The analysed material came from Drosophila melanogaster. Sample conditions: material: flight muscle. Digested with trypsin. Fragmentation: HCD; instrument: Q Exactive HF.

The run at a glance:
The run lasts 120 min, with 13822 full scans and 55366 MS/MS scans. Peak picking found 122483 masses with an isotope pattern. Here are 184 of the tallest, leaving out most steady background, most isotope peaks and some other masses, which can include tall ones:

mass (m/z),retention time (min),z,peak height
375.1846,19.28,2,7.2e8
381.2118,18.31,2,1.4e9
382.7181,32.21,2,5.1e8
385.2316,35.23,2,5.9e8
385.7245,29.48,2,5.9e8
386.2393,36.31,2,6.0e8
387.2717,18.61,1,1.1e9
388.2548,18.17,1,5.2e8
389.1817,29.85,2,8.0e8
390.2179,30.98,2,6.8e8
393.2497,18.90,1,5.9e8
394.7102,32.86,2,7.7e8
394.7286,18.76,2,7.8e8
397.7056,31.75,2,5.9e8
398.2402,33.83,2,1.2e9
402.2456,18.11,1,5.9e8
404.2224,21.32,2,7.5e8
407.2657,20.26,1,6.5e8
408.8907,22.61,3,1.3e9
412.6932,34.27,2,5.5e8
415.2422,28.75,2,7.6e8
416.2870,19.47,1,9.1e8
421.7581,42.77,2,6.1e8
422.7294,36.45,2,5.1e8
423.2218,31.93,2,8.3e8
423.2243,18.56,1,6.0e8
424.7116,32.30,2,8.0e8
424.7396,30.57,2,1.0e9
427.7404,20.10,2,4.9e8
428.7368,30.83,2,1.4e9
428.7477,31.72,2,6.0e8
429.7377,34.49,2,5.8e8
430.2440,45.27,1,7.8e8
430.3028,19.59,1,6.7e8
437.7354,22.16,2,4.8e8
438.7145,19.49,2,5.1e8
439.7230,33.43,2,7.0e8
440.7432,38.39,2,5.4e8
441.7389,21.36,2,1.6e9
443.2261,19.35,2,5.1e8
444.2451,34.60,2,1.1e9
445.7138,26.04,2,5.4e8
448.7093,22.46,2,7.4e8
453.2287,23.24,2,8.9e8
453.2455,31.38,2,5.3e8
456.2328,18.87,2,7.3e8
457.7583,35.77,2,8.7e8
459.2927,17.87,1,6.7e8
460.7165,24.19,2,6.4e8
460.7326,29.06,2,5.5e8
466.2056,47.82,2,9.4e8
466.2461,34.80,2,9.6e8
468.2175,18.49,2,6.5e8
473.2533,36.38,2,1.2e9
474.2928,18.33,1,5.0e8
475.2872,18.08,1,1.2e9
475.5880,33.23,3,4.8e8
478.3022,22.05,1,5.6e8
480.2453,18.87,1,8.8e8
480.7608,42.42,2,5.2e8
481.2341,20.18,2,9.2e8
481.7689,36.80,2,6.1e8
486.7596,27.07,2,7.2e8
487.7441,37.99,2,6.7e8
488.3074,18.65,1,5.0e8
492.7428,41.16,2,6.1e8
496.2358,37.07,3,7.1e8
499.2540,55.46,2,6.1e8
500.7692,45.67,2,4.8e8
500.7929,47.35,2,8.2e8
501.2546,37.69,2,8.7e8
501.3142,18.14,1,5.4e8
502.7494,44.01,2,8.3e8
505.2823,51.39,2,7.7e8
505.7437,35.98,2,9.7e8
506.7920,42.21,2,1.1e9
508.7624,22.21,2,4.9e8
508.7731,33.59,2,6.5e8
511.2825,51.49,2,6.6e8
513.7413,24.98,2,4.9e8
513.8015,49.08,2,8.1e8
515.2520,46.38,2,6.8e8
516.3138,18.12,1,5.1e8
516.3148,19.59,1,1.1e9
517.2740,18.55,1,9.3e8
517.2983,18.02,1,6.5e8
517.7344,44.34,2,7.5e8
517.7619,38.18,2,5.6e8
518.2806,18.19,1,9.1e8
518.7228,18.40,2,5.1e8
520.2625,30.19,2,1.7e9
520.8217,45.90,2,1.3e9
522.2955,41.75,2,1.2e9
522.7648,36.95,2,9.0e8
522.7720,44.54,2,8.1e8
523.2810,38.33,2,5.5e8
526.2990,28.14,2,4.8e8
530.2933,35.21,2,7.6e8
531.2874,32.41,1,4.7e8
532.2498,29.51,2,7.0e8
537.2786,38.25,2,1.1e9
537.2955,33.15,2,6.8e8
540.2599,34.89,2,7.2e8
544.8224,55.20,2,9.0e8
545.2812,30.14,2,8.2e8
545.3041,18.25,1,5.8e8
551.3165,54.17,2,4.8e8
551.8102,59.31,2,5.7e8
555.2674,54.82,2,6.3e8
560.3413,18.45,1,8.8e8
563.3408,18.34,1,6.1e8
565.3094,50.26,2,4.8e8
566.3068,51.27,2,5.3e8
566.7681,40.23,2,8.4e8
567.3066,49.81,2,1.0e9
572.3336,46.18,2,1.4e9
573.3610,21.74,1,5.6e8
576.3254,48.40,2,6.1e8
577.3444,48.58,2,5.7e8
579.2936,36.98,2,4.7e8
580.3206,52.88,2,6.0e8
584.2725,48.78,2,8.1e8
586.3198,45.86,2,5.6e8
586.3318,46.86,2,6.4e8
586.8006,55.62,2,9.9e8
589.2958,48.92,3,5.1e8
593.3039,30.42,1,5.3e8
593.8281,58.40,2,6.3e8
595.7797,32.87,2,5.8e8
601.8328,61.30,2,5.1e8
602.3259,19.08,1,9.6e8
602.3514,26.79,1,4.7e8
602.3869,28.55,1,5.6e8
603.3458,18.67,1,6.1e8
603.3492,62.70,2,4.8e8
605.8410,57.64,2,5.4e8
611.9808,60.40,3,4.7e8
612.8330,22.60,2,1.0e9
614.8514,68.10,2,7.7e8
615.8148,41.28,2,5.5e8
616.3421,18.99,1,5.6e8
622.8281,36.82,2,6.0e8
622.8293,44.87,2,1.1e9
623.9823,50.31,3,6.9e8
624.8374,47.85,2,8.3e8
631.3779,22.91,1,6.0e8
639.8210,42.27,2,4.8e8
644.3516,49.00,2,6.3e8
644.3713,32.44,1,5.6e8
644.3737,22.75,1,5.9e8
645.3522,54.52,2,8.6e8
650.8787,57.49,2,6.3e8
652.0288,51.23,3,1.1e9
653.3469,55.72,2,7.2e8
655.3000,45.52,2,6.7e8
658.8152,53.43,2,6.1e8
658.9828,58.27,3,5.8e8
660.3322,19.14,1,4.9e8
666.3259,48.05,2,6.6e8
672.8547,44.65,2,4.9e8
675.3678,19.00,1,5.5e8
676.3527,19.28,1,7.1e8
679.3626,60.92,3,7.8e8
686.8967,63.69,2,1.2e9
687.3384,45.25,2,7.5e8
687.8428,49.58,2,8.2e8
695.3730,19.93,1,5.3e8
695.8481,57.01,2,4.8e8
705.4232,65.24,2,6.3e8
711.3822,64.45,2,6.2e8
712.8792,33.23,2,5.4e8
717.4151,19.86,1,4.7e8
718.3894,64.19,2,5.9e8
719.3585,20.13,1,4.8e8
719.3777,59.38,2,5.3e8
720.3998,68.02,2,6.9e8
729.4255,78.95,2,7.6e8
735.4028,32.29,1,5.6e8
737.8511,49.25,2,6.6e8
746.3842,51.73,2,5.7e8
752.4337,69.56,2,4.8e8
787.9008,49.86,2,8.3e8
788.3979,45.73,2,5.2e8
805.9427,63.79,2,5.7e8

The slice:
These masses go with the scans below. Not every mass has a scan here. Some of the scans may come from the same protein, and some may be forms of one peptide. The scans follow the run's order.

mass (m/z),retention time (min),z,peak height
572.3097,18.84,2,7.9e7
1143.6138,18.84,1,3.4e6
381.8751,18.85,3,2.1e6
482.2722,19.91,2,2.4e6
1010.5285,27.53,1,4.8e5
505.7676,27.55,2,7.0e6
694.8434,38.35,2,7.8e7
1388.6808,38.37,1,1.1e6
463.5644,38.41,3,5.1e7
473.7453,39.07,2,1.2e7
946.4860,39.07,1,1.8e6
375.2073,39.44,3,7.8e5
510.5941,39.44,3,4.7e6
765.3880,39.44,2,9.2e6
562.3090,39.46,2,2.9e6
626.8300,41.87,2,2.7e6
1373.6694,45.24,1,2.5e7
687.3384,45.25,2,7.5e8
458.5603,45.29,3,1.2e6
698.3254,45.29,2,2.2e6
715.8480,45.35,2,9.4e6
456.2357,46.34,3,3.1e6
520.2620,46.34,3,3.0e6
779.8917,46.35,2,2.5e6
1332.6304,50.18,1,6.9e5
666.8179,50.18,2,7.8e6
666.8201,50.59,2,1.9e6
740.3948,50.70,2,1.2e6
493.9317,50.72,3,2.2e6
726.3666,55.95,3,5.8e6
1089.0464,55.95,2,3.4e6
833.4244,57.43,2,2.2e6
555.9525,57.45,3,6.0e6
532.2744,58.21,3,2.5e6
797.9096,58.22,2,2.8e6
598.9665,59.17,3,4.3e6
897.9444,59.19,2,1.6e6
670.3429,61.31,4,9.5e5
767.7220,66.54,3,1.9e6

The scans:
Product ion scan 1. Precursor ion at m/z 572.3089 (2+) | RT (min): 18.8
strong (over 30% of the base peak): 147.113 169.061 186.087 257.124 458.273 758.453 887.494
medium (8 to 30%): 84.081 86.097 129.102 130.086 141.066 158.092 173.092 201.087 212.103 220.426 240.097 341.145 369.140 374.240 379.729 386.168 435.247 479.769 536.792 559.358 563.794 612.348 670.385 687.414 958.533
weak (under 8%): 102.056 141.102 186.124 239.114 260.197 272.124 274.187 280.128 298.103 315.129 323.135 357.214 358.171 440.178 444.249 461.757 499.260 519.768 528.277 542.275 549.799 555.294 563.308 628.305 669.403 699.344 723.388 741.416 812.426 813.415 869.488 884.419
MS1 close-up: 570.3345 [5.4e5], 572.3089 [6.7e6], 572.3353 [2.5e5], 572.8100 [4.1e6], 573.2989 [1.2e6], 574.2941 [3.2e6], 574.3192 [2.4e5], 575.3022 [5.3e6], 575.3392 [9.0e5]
Suggested sequence: ANAEAQK[+57.0215]NIK, probability 90%
Source protein: Myosin heavy chain, muscle (Mhc, P05661)
Peak assignments:
186.087: b2
758.453: y6
257.124: b3
887.494: y7
169.061: b2-NH3
147.113: y1
958.533: y8
479.769: y8++
559.358: y4
687.414: y5
130.086: y1-NH3
158.092: a2
129.102: y1-H2O
201.087: int AE
374.240: y3
86.097: Imm-L/I
369.140: b4-NH3
84.081: Imm-K-NH3
379.729: y6++
435.247: y7-H2O++
536.792: y9++
240.097: b3-NH3
386.168: b4
670.385: y5-NH3
563.794: parent-NH3++
173.092: int AE-CO
260.197: y2
102.056: Imm-E
499.260: b9++
869.488: y7-H2O
444.249: y7++
272.124: int AEA
884.419: b8
315.129: int NAE
528.277: y9-NH3++
358.171: a4
239.114: b3-H2O
357.214: y3-NH3
440.178: b5-NH3
563.308: parent-H2O++

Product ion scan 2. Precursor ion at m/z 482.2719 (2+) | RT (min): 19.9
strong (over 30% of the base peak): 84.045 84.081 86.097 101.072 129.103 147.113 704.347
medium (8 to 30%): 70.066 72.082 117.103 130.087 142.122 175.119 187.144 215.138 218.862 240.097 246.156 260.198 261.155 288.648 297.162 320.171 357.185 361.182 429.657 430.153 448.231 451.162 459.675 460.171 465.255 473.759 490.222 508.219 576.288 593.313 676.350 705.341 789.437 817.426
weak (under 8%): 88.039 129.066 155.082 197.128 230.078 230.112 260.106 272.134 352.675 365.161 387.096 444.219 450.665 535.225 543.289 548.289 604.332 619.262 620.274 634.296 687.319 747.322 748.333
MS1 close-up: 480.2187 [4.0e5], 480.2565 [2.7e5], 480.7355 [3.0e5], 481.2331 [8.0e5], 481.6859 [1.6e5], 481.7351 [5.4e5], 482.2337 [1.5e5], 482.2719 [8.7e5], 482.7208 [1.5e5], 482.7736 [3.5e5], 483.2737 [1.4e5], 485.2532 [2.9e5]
Suggested sequence: RYQQQLK, probability 95%
Source protein: Myosin heavy chain, muscle (Mhc, P05661)
Peak assignments:
86.097: Imm-L/I
147.113: y1
129.103: y1-H2O
704.347: b5
84.081: Imm-K-NH3
84.045: Imm-Q-NH3
101.072: Imm-Q
288.648: b4++
130.087: y1-NH3
576.288: b4
789.437: a6
448.231: b3
473.759: parent-NH3++
260.198: y2
320.171: b2
676.350: a5
817.426: b6
352.675: b5++
687.319: b5-NH3

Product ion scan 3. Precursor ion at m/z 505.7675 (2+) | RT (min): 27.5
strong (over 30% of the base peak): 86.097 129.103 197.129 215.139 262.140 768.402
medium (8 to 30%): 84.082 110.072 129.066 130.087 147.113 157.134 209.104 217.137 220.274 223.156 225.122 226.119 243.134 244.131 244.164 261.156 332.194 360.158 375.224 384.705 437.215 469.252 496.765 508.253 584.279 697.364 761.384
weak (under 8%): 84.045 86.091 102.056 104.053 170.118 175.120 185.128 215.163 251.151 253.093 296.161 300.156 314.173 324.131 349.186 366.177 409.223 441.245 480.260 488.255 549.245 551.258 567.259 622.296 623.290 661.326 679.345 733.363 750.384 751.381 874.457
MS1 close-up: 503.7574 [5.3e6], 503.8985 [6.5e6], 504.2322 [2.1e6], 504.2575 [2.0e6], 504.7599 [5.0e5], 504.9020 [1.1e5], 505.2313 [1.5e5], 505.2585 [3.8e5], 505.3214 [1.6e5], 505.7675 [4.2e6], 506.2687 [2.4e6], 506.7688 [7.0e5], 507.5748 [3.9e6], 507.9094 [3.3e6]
Suggested sequence: EIALDHANK, probability 99%
Source protein: Myosin heavy chain, muscle (Mhc, P05661)
Peak assignments:
215.139: a2
86.097: Imm-L/I
768.402: y7
129.103: y1-H2O
584.279: y5
147.113: y1
469.252: y4
84.082: Imm-K-NH3
110.072: Imm-H
697.364: y6
243.134: b2
384.705: y7++
130.087: y1-NH3
261.156: y2
244.131: y2-NH3
437.215: int ALDH
157.134: int IA-CO
225.122: b2-H2O
332.194: y3
496.765: parent-H2O++
209.104: int HA
349.186: y6++
296.161: b3-H2O
102.056: a1
751.381: y7-NH3
661.326: b6-H2O
253.093: int DH
84.045: Imm-E-H2O
324.131: int DHA
750.384: b7
185.128: int IA
314.173: b3
300.156: int ALD
679.345: b6
441.245: y8++
366.177: int LDH
567.259: y5-NH3

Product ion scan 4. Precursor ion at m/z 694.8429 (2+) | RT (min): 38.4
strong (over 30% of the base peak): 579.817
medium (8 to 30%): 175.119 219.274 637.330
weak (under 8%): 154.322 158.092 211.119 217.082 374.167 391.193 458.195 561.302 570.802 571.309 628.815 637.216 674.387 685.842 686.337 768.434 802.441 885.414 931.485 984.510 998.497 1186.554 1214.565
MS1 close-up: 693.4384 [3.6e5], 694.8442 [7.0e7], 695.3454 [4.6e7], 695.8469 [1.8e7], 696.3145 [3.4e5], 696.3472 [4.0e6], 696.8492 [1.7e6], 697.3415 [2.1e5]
Suggested sequence: DDAREQLGISER, probability 99%
Source protein: Myosin heavy chain, muscle (Mhc, P05661)
Peak assignments:
579.817: y10++
637.330: y11++
175.119: y1
561.302: y5
686.337: parent-NH3++
931.485: y8
1214.565: b11
998.497: b9
674.387: y6
802.441: y7
391.193: y3
374.167: y3-NH3
685.842: parent-H2O++
571.309: y10-NH3++
158.092: y1-NH3
217.082: int SE
885.414: b8
628.815: y11-NH3++
458.195: b4
570.802: y10-H2O++

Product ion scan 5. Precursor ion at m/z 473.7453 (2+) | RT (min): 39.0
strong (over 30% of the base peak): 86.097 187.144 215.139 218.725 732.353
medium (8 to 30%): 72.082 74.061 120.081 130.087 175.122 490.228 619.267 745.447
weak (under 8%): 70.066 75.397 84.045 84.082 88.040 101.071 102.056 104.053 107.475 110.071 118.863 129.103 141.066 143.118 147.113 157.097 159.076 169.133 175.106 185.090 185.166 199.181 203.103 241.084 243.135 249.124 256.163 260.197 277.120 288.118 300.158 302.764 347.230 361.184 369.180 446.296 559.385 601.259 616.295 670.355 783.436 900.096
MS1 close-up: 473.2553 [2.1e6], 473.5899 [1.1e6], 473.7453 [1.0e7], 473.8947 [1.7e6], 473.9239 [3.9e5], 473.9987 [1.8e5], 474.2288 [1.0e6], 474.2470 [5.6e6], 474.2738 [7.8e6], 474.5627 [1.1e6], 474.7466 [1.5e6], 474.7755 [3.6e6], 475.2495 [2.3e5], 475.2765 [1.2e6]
Suggested sequence: TLLEQ[+0.9840]ADR, probability 99%
Source protein: Myosin heavy chain, muscle (Mhc, P05661)
Peak assignments:
187.144: a2
732.353: y6
86.097: Imm-L/I
215.139: b2
619.267: y5
175.122: y1
490.228: y4
74.061: a1
243.135: int LE
361.184: y3
84.045: Imm-E-H2O
102.056: Imm-E
601.259: y5-H2O
88.040: Imm-D

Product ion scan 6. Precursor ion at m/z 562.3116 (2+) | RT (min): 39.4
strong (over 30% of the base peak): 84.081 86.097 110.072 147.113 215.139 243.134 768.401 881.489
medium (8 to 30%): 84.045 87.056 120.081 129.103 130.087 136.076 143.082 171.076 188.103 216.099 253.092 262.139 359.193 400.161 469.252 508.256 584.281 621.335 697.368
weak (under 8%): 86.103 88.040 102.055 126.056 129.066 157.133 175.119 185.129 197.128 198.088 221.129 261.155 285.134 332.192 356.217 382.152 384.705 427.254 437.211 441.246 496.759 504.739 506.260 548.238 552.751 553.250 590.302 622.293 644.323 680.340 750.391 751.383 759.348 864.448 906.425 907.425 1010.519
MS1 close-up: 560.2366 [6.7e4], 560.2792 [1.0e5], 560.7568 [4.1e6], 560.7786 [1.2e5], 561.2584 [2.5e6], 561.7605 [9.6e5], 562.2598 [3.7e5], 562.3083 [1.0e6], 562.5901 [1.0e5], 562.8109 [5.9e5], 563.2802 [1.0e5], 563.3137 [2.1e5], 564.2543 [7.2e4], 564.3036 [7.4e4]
Compared with scan 3, this peptide measures about 113.09 Da heavier. The peaks in common include that scan's y2, y3, y4, y5, y6, y7, y7++ and y8++. Shifted by that mass: scan 3's b2 to 356.217 (b3 here), b3 to 427.254 (b4 here).
Suggested sequence: LEIALDHANK, probability 99%
Source protein: Myosin heavy chain, muscle (Mhc, P05661)
Peak assignments:
86.097: Imm-L/I
243.134: b2
215.139: a2
768.401: y7
84.081: Imm-K-NH3
147.113: y1
110.072: Imm-H
881.489: y8
129.103: y1-H2O
130.087: y1-NH3
697.368: y6
469.252: y4
584.281: y5
84.045: Imm-E-H2O
87.056: Imm-N
253.092: int DH
1010.519: y9
88.040: Imm-D
437.211: int ALDH
157.133: int IA-CO
441.246: y8++
185.129: int IA
356.217: b3
332.192: y3
102.055: Imm-E
261.155: y2
864.448: y8-NH3
496.759: y9-H2O++
751.383: y7-NH3
750.391: y7-H2O
384.705: y7++
680.340: y6-NH3
427.254: b4

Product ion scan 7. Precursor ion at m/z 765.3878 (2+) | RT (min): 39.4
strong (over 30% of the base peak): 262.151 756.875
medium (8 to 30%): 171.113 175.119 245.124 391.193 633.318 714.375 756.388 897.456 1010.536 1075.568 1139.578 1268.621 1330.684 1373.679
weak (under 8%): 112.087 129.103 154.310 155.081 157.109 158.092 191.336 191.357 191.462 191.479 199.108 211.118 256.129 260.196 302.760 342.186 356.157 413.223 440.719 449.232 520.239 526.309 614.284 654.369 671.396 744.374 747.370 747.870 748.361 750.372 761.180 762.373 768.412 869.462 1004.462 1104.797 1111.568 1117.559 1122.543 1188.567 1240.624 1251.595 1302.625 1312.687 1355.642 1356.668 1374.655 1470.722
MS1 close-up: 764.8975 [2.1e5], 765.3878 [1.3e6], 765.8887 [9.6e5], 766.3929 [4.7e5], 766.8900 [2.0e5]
Suggested sequence: RANALQNELEESR, probability 99%
Source protein: Myosin heavy chain, muscle (Mhc, P05661)
Peak assignments:
756.875: parent-NH3++
262.151: y2
1268.621: b11
897.456: b8
1139.578: b10
756.388: parent-H2O++
175.119: y1
391.193: y3
1373.679: y12
633.318: y5
1010.536: b9
245.124: y2-NH3
158.092: y1-NH3
157.109: y1-H2O
1240.624: a11
526.309: b5
1355.642: b12
1117.559: y9
869.462: a8
654.369: b6
1251.595: b11-NH3
449.232: b8++
1302.625: y11
768.412: b7
1004.462: y8
1122.543: b10-NH3
112.087: Imm-R-NH3
211.118: b2-NH3
413.223: b4
342.186: b3
520.239: y4
440.719: b8-NH3++

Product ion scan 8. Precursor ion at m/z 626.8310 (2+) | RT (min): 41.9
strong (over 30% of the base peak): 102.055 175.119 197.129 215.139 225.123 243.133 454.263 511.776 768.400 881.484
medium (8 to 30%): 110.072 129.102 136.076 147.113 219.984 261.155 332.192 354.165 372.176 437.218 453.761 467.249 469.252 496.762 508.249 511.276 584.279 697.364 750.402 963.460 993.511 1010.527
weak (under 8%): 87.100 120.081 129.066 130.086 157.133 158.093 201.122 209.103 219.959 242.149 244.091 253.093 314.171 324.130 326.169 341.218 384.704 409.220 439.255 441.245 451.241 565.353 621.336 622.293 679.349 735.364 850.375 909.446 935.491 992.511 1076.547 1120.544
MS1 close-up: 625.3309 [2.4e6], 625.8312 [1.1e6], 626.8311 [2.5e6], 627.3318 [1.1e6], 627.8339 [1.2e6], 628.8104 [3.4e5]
Relative to scan 6, this peptide measures about 129.04 Da heavier. Shared peaks include that scan's y4, y5, y6, y7, y7++, y8, y8++ and y9. Shifted by that mass: that scan's b2 to 372.176 (b3 here).
Suggested sequence: ELEIALDHANK, probability 99%
Source protein: Myosin heavy chain, muscle (Mhc, P05661)
Peak assignments:
215.139: a2
768.400: y7
243.133: b2
225.123: b2-H2O
881.484: y8
102.055: a1
697.364: y6
469.252: y4
372.176: b3
1010.527: y9
354.165: b3-H2O
584.279: y5
129.102: y1-H2O
147.113: y1
110.072: Imm-H
332.192: y3
261.155: y2
437.218: int ALDH
993.511: b9 iso1
467.249: b4-H2O
496.762: b9++
992.511: b9
679.349: y6-H2O
130.086: y1-NH3
209.103: int HA
451.241: y4-H2O
441.245: y8++
324.130: int DHA
384.704: y7++
314.171: int EIA
253.093: int DH

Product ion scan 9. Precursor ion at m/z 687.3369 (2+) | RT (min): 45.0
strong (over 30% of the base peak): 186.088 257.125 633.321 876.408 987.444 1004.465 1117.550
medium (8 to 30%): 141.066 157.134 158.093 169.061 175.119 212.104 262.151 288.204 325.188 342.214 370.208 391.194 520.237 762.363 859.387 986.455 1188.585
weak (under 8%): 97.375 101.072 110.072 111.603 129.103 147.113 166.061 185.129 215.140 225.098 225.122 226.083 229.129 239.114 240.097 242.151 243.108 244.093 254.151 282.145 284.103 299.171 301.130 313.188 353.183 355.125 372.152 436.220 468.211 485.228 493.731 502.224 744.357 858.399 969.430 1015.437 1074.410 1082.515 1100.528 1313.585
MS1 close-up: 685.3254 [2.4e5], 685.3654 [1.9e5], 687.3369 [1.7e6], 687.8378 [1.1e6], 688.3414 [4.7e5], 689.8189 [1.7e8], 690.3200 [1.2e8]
Relative to scan 7, this peptide measures about 156.10 Da lighter. The peaks in common include that scan's y1, y2, y3, y4, y5, y8 and y9. Shifted by that mass: scan 7's b3 to 186.088 (b2 here), b4 to 257.125 (b3 here), b5 to 370.208 (b4 here).
Suggested sequence: ANALQNELEESR, probability 99%
Source protein: Myosin heavy chain, muscle (Mhc, P05661)
Peak assignments:
257.125: b3
186.088: b2
1004.465: y8
876.408: y7
987.444: y8-NH3
1117.550: y9
633.321: y5
262.151: y2
520.237: y4
762.363: y6
391.194: y3
986.455: y8-H2O
1188.585: y10
169.061: b2-NH3
157.134: int AL-CO
175.119: y1
859.387: y7-NH3
158.093: a2
370.208: b4
342.214: a4
185.129: int AL
242.151: int LQ
493.731: y8-H2O++
240.097: b3-NH3
101.072: Imm-Q
299.171: int NAL
353.183: b4-NH3
239.114: b3-H2O
744.357: y6-H2O
502.224: y4-H2O
226.083: int NE-H2O
1100.528: y9-NH3
372.152: int QNE
858.399: y7-H2O
229.129: a3
243.108: int QN
313.188: int ALQ
244.093: int NE

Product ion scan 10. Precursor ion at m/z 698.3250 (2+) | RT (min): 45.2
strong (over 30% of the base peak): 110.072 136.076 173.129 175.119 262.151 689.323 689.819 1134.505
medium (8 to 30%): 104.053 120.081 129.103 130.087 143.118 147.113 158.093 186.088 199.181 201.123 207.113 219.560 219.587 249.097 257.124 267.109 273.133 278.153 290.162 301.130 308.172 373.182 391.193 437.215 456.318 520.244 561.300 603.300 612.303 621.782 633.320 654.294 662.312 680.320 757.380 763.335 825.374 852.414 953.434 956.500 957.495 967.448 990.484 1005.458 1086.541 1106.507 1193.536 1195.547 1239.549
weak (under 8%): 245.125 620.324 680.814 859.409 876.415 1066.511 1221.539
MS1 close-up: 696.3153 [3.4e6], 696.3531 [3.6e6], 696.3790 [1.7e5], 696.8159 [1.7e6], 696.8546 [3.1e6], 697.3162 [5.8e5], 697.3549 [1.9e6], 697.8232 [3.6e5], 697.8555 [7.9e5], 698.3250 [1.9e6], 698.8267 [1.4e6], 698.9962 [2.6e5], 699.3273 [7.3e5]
Compared with scan 9, the neutral mass is about 21.98 Da heavier. The peaks in common include scan 9's b2, b3, y1, y2, y3 and y5.
Suggested sequence: ANALQNELEESR with a sodium ion in place of a proton (+21.982 Da) (unlocalised), probability 90%
Source protein: Myosin heavy chain, muscle (Mhc, P05661)
Peak assignments:
262.151: y2
1134.505: b10
689.819: parent-NH3++
175.119: y1
689.323: parent-H2O++
1005.458: b9
1106.507: a10
186.088: b2
257.124: b3
391.193: y3
373.182: y3-H2O
1193.536: y10-NH3
763.335: b7
158.093: a2
633.320: y5
654.294: y11-NH3++
1221.539: b11
876.415: b8
245.125: y2-NH3

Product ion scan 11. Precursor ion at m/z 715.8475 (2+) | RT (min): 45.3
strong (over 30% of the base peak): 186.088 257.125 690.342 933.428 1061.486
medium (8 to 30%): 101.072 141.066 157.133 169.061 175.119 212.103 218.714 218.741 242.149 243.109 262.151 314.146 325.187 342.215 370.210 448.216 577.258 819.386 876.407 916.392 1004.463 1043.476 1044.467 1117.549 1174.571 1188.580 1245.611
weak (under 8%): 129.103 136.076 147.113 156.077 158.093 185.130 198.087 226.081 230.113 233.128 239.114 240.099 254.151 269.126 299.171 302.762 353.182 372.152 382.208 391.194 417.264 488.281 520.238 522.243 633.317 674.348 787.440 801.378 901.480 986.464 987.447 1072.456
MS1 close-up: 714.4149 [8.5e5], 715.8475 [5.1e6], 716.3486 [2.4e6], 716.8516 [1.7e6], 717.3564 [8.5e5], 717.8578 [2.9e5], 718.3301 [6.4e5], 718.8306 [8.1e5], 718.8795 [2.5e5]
Relative to scan 9, the neutral mass is about 57.02 Da heavier. The peaks in common include scan 9's b2, b3, b4, y1 and y2. Shifted by that mass: scan 9's y3 to 448.216, y4 to 577.258, y5 to 690.342, y6 to 819.386, y7 to 933.428.
Suggested sequence: ANALQNELEE[+57.0215]SR, probability 55%; ANALQNELE[+57.0215]ESR, probability 15%; something else, probability 30%
Localization is not certain.
Source protein: Myosin heavy chain, muscle (Mhc, P05661), if the peptide is right
Peak assignments for the leading candidate:
257.125: b3
186.088: b2
933.428: y7
1061.486: y8
690.342: y5
1044.467: y8-NH3
1174.571: y9
577.258: y4
819.386: y6
448.216: y3
243.109: int QN
262.151: y2
1043.476: y8-H2O
101.072: Imm-Q
175.119: y1
169.061: b2-NH3
370.210: b4
1245.611: y10
342.215: a4
157.133: int AL-CO
242.149: int LQ
158.093: a2
240.099: b3-NH3
522.243: y8-H2O++
353.182: b4-NH3
299.171: int NAL
801.378: y6-H2O
185.130: int AL
372.152: int QNE
239.114: b3-H2O

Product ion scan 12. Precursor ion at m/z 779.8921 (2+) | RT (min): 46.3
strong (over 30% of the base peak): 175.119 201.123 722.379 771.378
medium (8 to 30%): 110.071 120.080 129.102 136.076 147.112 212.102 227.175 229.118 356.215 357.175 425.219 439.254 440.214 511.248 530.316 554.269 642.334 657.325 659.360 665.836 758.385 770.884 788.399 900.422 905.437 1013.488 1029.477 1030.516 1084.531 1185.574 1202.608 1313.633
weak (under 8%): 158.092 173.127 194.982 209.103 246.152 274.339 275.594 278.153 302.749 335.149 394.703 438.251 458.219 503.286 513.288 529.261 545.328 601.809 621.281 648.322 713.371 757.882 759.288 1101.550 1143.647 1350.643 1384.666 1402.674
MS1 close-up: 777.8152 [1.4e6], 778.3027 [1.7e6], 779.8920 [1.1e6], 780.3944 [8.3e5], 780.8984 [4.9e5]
Suggested sequence: DIQTALEEEQRAR, probability 99%
Source protein: Myosin heavy chain, muscle (Mhc, P05661)
Peak assignments:
722.379: y12++
771.378: b7
175.119: y1
201.123: a2
770.884: parent-H2O++
900.422: b8
1013.488: y8-NH3
1084.531: y9-NH3
665.836: y11++
229.118: b2
511.248: b5-H2O
1185.574: y10-NH3
357.175: b3
1030.516: y8
1313.633: b11
1202.608: y10
440.214: b4-H2O
530.316: y4
657.325: b11++
788.399: y6
642.334: b6
659.360: y5
1029.477: b9
513.288: y4-NH3
394.703: y6++
458.219: b4
601.809: y10++
246.152: y2
158.092: y1-NH3
1101.550: y9
713.371: y12-H2O++
529.261: b5
1384.666: b12
648.322: b11-H2O++

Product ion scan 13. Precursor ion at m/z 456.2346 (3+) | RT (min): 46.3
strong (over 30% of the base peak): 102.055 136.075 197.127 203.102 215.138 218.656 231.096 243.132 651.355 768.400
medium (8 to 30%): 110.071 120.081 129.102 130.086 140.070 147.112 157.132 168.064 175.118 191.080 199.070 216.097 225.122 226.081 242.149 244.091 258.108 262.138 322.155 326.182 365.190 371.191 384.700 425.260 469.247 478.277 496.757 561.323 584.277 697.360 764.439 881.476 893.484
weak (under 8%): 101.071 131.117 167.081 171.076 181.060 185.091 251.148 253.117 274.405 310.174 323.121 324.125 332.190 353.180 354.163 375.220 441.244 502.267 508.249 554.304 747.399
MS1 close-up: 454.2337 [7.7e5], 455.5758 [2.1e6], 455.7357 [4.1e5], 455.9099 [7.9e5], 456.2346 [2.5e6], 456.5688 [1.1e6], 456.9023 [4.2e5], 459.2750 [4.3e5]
Against scan 8, this peptide measures about 114.03 Da heavier. Recurring here: that scan's y3, y4, y5, y6, y7, y7++, y8 and y8++.
Suggested sequence: NELEIALDHANK, probability 99%
Source protein: Myosin heavy chain, muscle (Mhc, P05661)
Peak assignments:
768.400: y7
102.055: Imm-E
216.097: a2
129.102: y1-H2O
584.277: y5
384.700: y7++
147.112: y1
110.071: Imm-H
697.360: y6
244.091: b2
496.757: y9-H2O++
469.247: y4
226.081: b2-H2O
130.086: y1-NH3
881.476: y8
441.244: y8++
332.190: y3
324.125: int DHA

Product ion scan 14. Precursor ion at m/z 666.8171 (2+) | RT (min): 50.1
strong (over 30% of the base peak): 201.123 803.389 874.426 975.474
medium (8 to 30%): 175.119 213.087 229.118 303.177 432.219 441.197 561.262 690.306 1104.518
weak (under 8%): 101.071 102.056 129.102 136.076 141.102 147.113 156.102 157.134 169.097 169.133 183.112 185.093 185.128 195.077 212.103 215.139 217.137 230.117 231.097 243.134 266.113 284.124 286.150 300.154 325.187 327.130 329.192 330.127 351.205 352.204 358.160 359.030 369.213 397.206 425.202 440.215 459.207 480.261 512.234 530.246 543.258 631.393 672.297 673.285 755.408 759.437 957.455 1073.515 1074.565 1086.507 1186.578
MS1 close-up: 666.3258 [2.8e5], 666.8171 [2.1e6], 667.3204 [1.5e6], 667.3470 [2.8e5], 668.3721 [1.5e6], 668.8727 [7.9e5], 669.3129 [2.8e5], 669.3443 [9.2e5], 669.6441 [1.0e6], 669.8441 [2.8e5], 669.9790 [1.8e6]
Suggested sequence: DIQ[+0.9840]TALEEEQR, probability 99%
Source protein: Myosin heavy chain, muscle (Mhc, P05661)
Peak assignments:
201.123: a2
803.389: y6
975.474: y8
874.426: y7
690.306: y5
229.118: b2
1104.518: y9
561.262: y4
303.177: y2
175.119: y1
432.219: y3
213.087: int Q[+0.9840]T-H2O
441.197: b4-H2O
1086.507: y9-H2O
512.234: b5-H2O
358.160: b3
672.297: y5-H2O
157.134: int AL-CO
243.134: int IQ[+0.9840]
185.128: int AL
102.056: Imm-E
215.139: int IQ[+0.9840]-CO
673.285: y5-NH3
231.097: int Q[+0.9840]T
286.150: y2-NH3
459.207: b4
530.246: b5
101.071: Imm-Q
957.455: y8-H2O

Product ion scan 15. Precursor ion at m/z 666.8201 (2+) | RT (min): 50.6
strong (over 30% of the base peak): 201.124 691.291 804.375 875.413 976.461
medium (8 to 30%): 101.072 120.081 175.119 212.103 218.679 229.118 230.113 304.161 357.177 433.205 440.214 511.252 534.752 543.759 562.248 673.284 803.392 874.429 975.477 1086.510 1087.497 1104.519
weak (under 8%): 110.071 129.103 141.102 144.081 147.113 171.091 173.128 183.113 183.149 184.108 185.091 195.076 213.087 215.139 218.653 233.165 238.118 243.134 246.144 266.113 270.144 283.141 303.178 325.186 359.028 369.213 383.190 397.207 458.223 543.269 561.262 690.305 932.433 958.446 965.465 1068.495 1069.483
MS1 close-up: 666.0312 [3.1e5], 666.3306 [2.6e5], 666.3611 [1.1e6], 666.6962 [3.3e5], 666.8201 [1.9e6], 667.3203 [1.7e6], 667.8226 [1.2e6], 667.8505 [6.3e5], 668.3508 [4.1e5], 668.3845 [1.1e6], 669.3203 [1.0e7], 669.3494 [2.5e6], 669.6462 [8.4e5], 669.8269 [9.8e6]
The same precursor as scan 14 and at about the same time. A modification may sit on another residue here, which would move the fragments between the two sites. The peaks in common include scan 14's b2, y1 and y9.
Suggested sequence: DIQTALEEEQ[+0.9840]R, probability 98%
Source protein: Myosin heavy chain, muscle (Mhc, P05661)
Peak assignments:
201.124: a2
804.375: y6
976.461: y8
875.413: y7
691.291: y5
543.759: y9-H2O++
101.072: Imm-Q
562.248: y4
229.118: b2
1104.519: y9
175.119: y1
212.103: int QT-H2O
1087.497: y9-NH3
304.161: y2
357.177: b3
440.214: b4-H2O
511.252: b5-H2O
230.113: int QT
1086.510: y9-H2O
433.205: y3
673.284: y5-H2O
458.223: b4
243.134: int LE
958.446: y8-H2O
215.139: int LE-CO

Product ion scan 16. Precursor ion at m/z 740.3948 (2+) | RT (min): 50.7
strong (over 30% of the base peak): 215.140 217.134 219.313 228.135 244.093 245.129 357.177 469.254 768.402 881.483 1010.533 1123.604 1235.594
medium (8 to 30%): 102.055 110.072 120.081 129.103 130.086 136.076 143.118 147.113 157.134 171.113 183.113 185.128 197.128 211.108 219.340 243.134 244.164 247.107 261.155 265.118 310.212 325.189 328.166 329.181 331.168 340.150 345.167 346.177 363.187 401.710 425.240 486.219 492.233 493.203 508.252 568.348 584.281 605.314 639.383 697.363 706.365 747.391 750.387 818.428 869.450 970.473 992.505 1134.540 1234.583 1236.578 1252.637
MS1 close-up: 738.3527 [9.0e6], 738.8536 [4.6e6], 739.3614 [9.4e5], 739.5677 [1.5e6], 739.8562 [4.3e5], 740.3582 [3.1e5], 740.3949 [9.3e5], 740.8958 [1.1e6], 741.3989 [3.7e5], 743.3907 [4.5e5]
Against scan 13, the neutral mass is about 113.09 Da heavier. Shared peaks include scan 13's y1, y4, y5, y6, y7 and y8. Moved by the same mass: scan 13's b2 to 357.177 (b3 here).
Suggested sequence: INELEIALDHANK, probability 99%
Source protein: Myosin heavy chain, muscle (Mhc, P05661)
Peak assignments:
357.177: b3
768.402: y7
1010.533: y9
228.135: b2
469.254: y4
881.483: y8
1123.604: y10
147.113: y1
697.363: y6
129.103: y1-H2O
110.072: Imm-H
130.086: y1-NH3
486.219: int NELE
584.281: y5
992.505: y9-H2O
211.108: b2-NH3
340.150: b3-NH3
750.387: y7-H2O
1252.637: y11
329.181: a3
261.155: y2
102.055: Imm-E

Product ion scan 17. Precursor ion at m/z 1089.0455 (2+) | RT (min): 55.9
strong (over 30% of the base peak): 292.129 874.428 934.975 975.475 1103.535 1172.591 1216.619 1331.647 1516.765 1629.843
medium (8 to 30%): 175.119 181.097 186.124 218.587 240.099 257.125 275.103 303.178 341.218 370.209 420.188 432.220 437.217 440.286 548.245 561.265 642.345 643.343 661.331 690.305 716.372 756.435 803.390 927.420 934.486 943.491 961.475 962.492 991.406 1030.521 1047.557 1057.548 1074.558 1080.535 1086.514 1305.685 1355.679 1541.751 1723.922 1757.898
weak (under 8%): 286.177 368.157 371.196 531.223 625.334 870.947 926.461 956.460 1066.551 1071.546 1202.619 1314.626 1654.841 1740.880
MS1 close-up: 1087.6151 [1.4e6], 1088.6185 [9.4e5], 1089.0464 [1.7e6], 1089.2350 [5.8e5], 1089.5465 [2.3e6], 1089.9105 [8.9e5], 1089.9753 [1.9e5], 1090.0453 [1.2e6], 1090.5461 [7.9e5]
Against scan 14, this peptide measures about 844.46 Da heavier. Shared peaks include scan 14's y1, y2, y3, y4, y5, y6, y7 and y8. Moved by the same mass: scan 14's b3 to 1202.619 (b9 here).
Suggested sequence: YQQQLK[+57.0215]DIQTALEEEQR, probability 90%
Source protein: Myosin heavy chain, muscle (Mhc, P05661)
Peak assignments:
1331.647: y11
1516.765: y12
1216.619: y10
1103.535: y9
975.475: y8
292.129: b2
934.975: y15-NH3++
1629.843: y13
874.428: y7
303.178: y2
961.475: b7
803.390: y6
690.305: y5
257.125: int QQ
561.265: y4
420.188: b3
1074.558: b8
548.245: b4
934.486: y15-H2O++
175.119: y1
661.331: b5
1080.535: parent-NH3++
1757.898: y14
1086.514: y9-NH3
432.220: y3
943.491: y15++
370.209: int QQL
275.103: b2-NH3
531.223: b4-NH3
870.947: y14-NH3++
1740.880: y14-NH3
1314.626: y11-NH3
1202.619: b9
286.177: int TAL

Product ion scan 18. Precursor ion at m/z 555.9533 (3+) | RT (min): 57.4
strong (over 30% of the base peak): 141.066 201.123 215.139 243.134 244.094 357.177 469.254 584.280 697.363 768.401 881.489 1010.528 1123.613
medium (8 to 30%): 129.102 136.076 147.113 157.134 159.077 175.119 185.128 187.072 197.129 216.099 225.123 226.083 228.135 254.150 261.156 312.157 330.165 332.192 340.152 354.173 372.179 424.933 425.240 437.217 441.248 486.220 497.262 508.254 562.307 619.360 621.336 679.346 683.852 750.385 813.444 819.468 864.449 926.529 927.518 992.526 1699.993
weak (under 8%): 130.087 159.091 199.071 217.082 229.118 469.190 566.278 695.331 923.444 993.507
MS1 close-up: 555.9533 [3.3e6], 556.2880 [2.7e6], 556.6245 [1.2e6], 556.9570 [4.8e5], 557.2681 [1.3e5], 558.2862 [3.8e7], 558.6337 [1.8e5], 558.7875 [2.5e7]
Relative to scan 16, this peptide measures about 186.06 Da heavier. Shared peaks include scan 16's y2, y4, y5, y6, y7, y8, y9 and y10.
Suggested sequence: ADINELEIALDHANK, probability 99%
Source protein: Myosin heavy chain, muscle (Mhc, P05661)
Peak assignments:
768.401: y7
881.489: y8
244.094: int NE
1010.528: y9
215.139: int EL-CO
357.177: int INE
697.363: y6
469.254: y4
584.280: y5
243.134: int EL
1123.613: y10
201.123: int DI-CO
187.072: b2
157.134: int IA-CO
159.077: a2
228.135: int IN
185.128: int IA
216.099: int NE-CO
226.083: int NE-H2O
992.526: y9-H2O
486.220: int NELE
750.385: y7-H2O
562.307: y10++
129.102: y1-H2O
332.192: y3
261.156: y2
147.113: y1
437.217: int ALDH
372.179: int ELE
679.346: y6-H2O
225.123: int EL-H2O
683.852: y12++
441.248: y8++
130.087: y1-NH3
229.118: int DI
993.507: y9-NH3

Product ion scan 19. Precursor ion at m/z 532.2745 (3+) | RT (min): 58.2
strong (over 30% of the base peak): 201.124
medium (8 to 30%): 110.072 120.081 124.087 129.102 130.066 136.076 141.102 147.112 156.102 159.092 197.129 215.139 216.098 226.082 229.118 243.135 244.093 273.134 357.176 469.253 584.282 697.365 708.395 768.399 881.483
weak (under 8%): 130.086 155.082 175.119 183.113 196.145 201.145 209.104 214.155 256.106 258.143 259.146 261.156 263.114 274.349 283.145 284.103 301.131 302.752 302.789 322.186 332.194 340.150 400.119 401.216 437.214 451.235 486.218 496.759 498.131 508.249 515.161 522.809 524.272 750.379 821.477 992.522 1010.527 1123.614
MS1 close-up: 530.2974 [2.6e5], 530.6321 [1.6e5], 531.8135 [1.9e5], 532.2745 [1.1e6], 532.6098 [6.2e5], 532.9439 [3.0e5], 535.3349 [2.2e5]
Against scan 18, this peptide measures about 71.04 Da lighter. Recurring here: that scan's y3, y4, y5, y6, y7, y8, y9 and y10.
Suggested sequence: DINELEIALDHANK, probability 99%
Source protein: Myosin heavy chain, muscle (Mhc, P05661)
Peak assignments:
201.124: a2
244.093: int NE
768.399: y7
881.483: y8
110.072: Imm-H
469.253: y4
243.135: int EL
215.139: int EL-CO
357.176: int INE
229.118: b2
147.112: y1
697.365: y6
216.098: int NE-CO
129.102: y1-H2O
584.282: y5
226.082: int NE-H2O
1010.527: y9
130.086: y1-NH3
261.156: y2
1123.614: y10
437.214: int ALDH
486.218: int NELE
332.194: y3
992.522: y9-H2O
209.104: int HA
496.759: y9-H2O++

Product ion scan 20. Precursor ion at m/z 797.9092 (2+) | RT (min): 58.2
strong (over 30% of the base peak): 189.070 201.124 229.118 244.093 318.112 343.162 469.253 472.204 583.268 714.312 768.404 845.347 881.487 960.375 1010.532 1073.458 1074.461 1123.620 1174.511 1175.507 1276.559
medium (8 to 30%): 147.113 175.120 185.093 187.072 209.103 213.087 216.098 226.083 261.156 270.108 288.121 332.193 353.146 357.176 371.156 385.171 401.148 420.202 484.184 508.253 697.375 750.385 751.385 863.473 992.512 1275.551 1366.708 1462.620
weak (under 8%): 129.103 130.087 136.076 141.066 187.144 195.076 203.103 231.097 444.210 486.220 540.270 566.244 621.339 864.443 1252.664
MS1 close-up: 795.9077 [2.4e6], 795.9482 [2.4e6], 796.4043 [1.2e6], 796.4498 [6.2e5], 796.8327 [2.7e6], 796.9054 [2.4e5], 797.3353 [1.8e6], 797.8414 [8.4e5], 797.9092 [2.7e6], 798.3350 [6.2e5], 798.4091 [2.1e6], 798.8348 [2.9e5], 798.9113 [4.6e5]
Same neutral mass as scan 19, at another charge and at about the same time. The peaks in common include scan 19's y2, y3, y4, y6, y7, y8, y9 and y10.
Suggested sequence: DINELEIALDHANK, probability 99%
Source protein: Myosin heavy chain, muscle (Mhc, P05661)
Peak assignments:
201.124: a2
1010.532: y9
768.404: y7
472.204: b4
881.487: y8
469.253: y4
343.162: b3
1123.620: y10
229.118: b2
697.375: y6
357.176: int INE
332.193: y3
751.385: y7-NH3
863.473: y8-H2O
992.512: y9-H2O
750.385: y7-H2O
1366.708: y12
261.156: y2
147.113: y1
486.220: int NELE
1252.664: y11
130.087: y1-NH3
444.210: a4
129.103: y1-H2O

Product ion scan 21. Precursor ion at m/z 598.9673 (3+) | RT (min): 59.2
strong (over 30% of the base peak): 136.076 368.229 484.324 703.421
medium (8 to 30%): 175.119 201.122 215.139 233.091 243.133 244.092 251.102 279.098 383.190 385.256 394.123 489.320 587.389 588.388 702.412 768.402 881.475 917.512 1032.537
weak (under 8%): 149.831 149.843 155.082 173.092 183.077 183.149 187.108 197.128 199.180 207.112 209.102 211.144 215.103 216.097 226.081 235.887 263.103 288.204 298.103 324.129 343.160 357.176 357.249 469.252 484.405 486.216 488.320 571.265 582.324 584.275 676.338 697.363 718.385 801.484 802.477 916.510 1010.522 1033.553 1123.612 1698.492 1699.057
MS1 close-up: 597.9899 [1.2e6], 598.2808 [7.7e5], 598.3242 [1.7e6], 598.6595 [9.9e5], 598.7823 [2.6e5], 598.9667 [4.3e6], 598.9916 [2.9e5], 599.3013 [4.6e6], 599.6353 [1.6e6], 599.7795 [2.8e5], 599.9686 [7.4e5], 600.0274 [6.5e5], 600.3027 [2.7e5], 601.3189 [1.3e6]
Compared with scan 18, the neutral mass is about 129.04 Da heavier. The peaks in common include that scan's y4, y5, y6, y7, y8, y9 and y10.
Suggested sequence: EADINELEIALDHANK, probability 90%
Source protein: Myosin heavy chain, muscle (Mhc, P05661)
Peak assignments:
768.402: y7
881.475: y8
1010.522: y9
469.252: y4
697.363: y6
298.103: b3-H2O
584.275: y5
173.092: a2
1123.612: y10
183.077: b2-H2O

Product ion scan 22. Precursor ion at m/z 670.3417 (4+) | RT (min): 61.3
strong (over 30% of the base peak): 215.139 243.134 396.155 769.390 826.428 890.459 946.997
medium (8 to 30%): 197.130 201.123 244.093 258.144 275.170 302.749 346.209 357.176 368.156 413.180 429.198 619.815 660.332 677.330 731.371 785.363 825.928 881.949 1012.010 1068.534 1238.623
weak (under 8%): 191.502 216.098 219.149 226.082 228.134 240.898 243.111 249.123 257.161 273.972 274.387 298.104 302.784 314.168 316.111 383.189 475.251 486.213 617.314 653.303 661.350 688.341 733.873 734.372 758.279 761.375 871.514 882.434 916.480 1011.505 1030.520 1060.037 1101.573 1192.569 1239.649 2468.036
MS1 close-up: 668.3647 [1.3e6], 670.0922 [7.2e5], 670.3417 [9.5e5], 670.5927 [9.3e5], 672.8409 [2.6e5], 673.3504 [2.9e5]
Suggested sequence: LEADINELEIALDHANK[+58.0055]ANAEAQK, probability 70%; something else, probability 30%
Source protein: Myosin heavy chain, muscle (Mhc, P05661), if the peptide is right
Peak assignments:
215.139: a2
243.134: b2
826.428: y15++
357.176: int INE
244.093: int NE
346.209: y3
258.144: y2-NH3
429.198: b4
660.332: y6
785.363: b7
1012.010: y18++
275.170: y2
731.371: y7
881.949: y16-H2O++
734.372: y13++
226.082: int NE-H2O
228.134: int IN
216.098: int NE-CO
257.161: y2-H2O
882.434: y16-NH3++
761.375: y14-NH3++
1060.037: y19-H2O++
475.251: y4
314.168: b3

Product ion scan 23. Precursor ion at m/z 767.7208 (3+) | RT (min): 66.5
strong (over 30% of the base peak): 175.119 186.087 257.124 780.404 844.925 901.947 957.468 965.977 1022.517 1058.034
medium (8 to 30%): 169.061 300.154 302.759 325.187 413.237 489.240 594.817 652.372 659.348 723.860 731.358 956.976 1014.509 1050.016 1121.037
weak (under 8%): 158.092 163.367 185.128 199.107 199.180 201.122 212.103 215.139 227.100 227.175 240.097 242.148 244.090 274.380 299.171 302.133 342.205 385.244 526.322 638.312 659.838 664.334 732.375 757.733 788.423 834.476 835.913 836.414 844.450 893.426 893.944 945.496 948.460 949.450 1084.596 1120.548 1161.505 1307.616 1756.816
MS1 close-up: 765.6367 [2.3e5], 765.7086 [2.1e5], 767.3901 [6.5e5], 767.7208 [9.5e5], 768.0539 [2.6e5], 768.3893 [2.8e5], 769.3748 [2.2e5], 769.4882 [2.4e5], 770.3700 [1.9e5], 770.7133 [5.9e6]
Suggested sequence: ANALQNELEESRTLLEQADR via the M+1 peak, probability 99%
Source protein: Myosin heavy chain, muscle (Mhc, P05661)
Peak assignments:
186.087: b2
901.947: y15++
965.977: y16++
257.124: b3
957.468: y16-NH3++
1022.517: y17++
175.119: y1
1058.034: y18++
780.404: y13++
844.925: y14++
169.061: b2-NH3
723.860: y12++
594.817: y10++
956.976: y16-H2O++
489.240: y4
199.180: int LL-CO
227.175: int LL
215.139: int TL
844.450: y7
893.426: y15-NH3++
240.097: b3-NH3
836.414: y14-H2O++ iso1
242.148: int LQ
945.496: y8
158.092: a2
299.171: int NAL
835.913: y14-H2O++
185.128: int AL
244.090: int NE

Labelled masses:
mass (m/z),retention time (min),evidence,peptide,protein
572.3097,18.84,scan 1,ANAEAQK[+57.0215]NIK,Mhc
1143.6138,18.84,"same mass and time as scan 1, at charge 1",ANAEAQK[+57.0215]NIK,Mhc
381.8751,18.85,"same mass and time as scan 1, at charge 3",ANAEAQK[+57.0215]NIK,Mhc
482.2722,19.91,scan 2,RYQQQLK,Mhc
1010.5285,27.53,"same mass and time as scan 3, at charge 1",EIALDHANK,Mhc
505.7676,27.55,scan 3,EIALDHANK,Mhc
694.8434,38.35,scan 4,DDAREQLGISER,Mhc
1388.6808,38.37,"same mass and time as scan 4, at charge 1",DDAREQLGISER,Mhc
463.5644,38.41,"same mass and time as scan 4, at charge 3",DDAREQLGISER,Mhc
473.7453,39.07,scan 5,TLLEQ[+0.9840]ADR,Mhc
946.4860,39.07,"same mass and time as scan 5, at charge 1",TLLEQ[+0.9840]ADR,Mhc
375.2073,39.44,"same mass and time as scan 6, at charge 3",LEIALDHANK,Mhc
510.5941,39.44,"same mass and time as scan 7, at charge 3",RANALQNELEESR,Mhc
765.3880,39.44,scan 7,RANALQNELEESR,Mhc
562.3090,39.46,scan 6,LEIALDHANK,Mhc
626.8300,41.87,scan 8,ELEIALDHANK,Mhc
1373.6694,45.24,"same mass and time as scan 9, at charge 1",ANALQNELEESR,Mhc
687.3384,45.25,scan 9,ANALQNELEESR,Mhc
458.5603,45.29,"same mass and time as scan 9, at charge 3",ANALQNELEESR,Mhc
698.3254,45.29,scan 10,ANALQNELEESR + a sodium ion in place of a proton (+21.982 Da) (site open),Mhc
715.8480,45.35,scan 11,ANALQNELEE[+57.0215]SR (uncertain),"Mhc, if the peptide is right"
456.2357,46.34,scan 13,NELEIALDHANK,Mhc
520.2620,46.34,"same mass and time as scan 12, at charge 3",DIQTALEEEQRAR,Mhc
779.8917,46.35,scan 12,DIQTALEEEQRAR,Mhc
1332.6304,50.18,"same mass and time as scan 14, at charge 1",DIQ[+0.9840]TALEEEQR,Mhc
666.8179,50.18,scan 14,DIQ[+0.9840]TALEEEQR,Mhc
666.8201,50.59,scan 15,DIQTALEEEQ[+0.9840]R,Mhc
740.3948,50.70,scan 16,INELEIALDHANK,Mhc
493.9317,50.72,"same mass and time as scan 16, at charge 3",INELEIALDHANK,Mhc
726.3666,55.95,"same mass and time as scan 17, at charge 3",YQQQLK[+57.0215]DIQTALEEEQR,Mhc
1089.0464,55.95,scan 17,YQQQLK[+57.0215]DIQTALEEEQR,Mhc
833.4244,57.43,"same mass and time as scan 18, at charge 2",ADINELEIALDHANK,Mhc
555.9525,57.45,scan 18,ADINELEIALDHANK,Mhc
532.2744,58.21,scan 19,DINELEIALDHANK,Mhc
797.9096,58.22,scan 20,DINELEIALDHANK,Mhc
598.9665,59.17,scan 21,EADINELEIALDHANK,Mhc
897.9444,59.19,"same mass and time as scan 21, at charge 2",EADINELEIALDHANK,Mhc
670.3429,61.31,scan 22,LEADINELEIALDHANK[+58.0055]ANAEAQK (uncertain),"Mhc, if the peptide is right"
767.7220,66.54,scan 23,ANALQNELEESRTLLEQADR via the M+1 peak,Mhc

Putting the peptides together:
- Scans 1, 2, 3, 4, 5, 6, 7, 8, 9, 10, 12, 13, 14, 15, 16, 17, 18, 19, 20, 21 and 23: 18 peptides of Myosin heavy chain, muscle (Mhc, P05661). These scans cover residues 1618-1696 of its 1962 residues. Scans 11 and 22 may belong here too.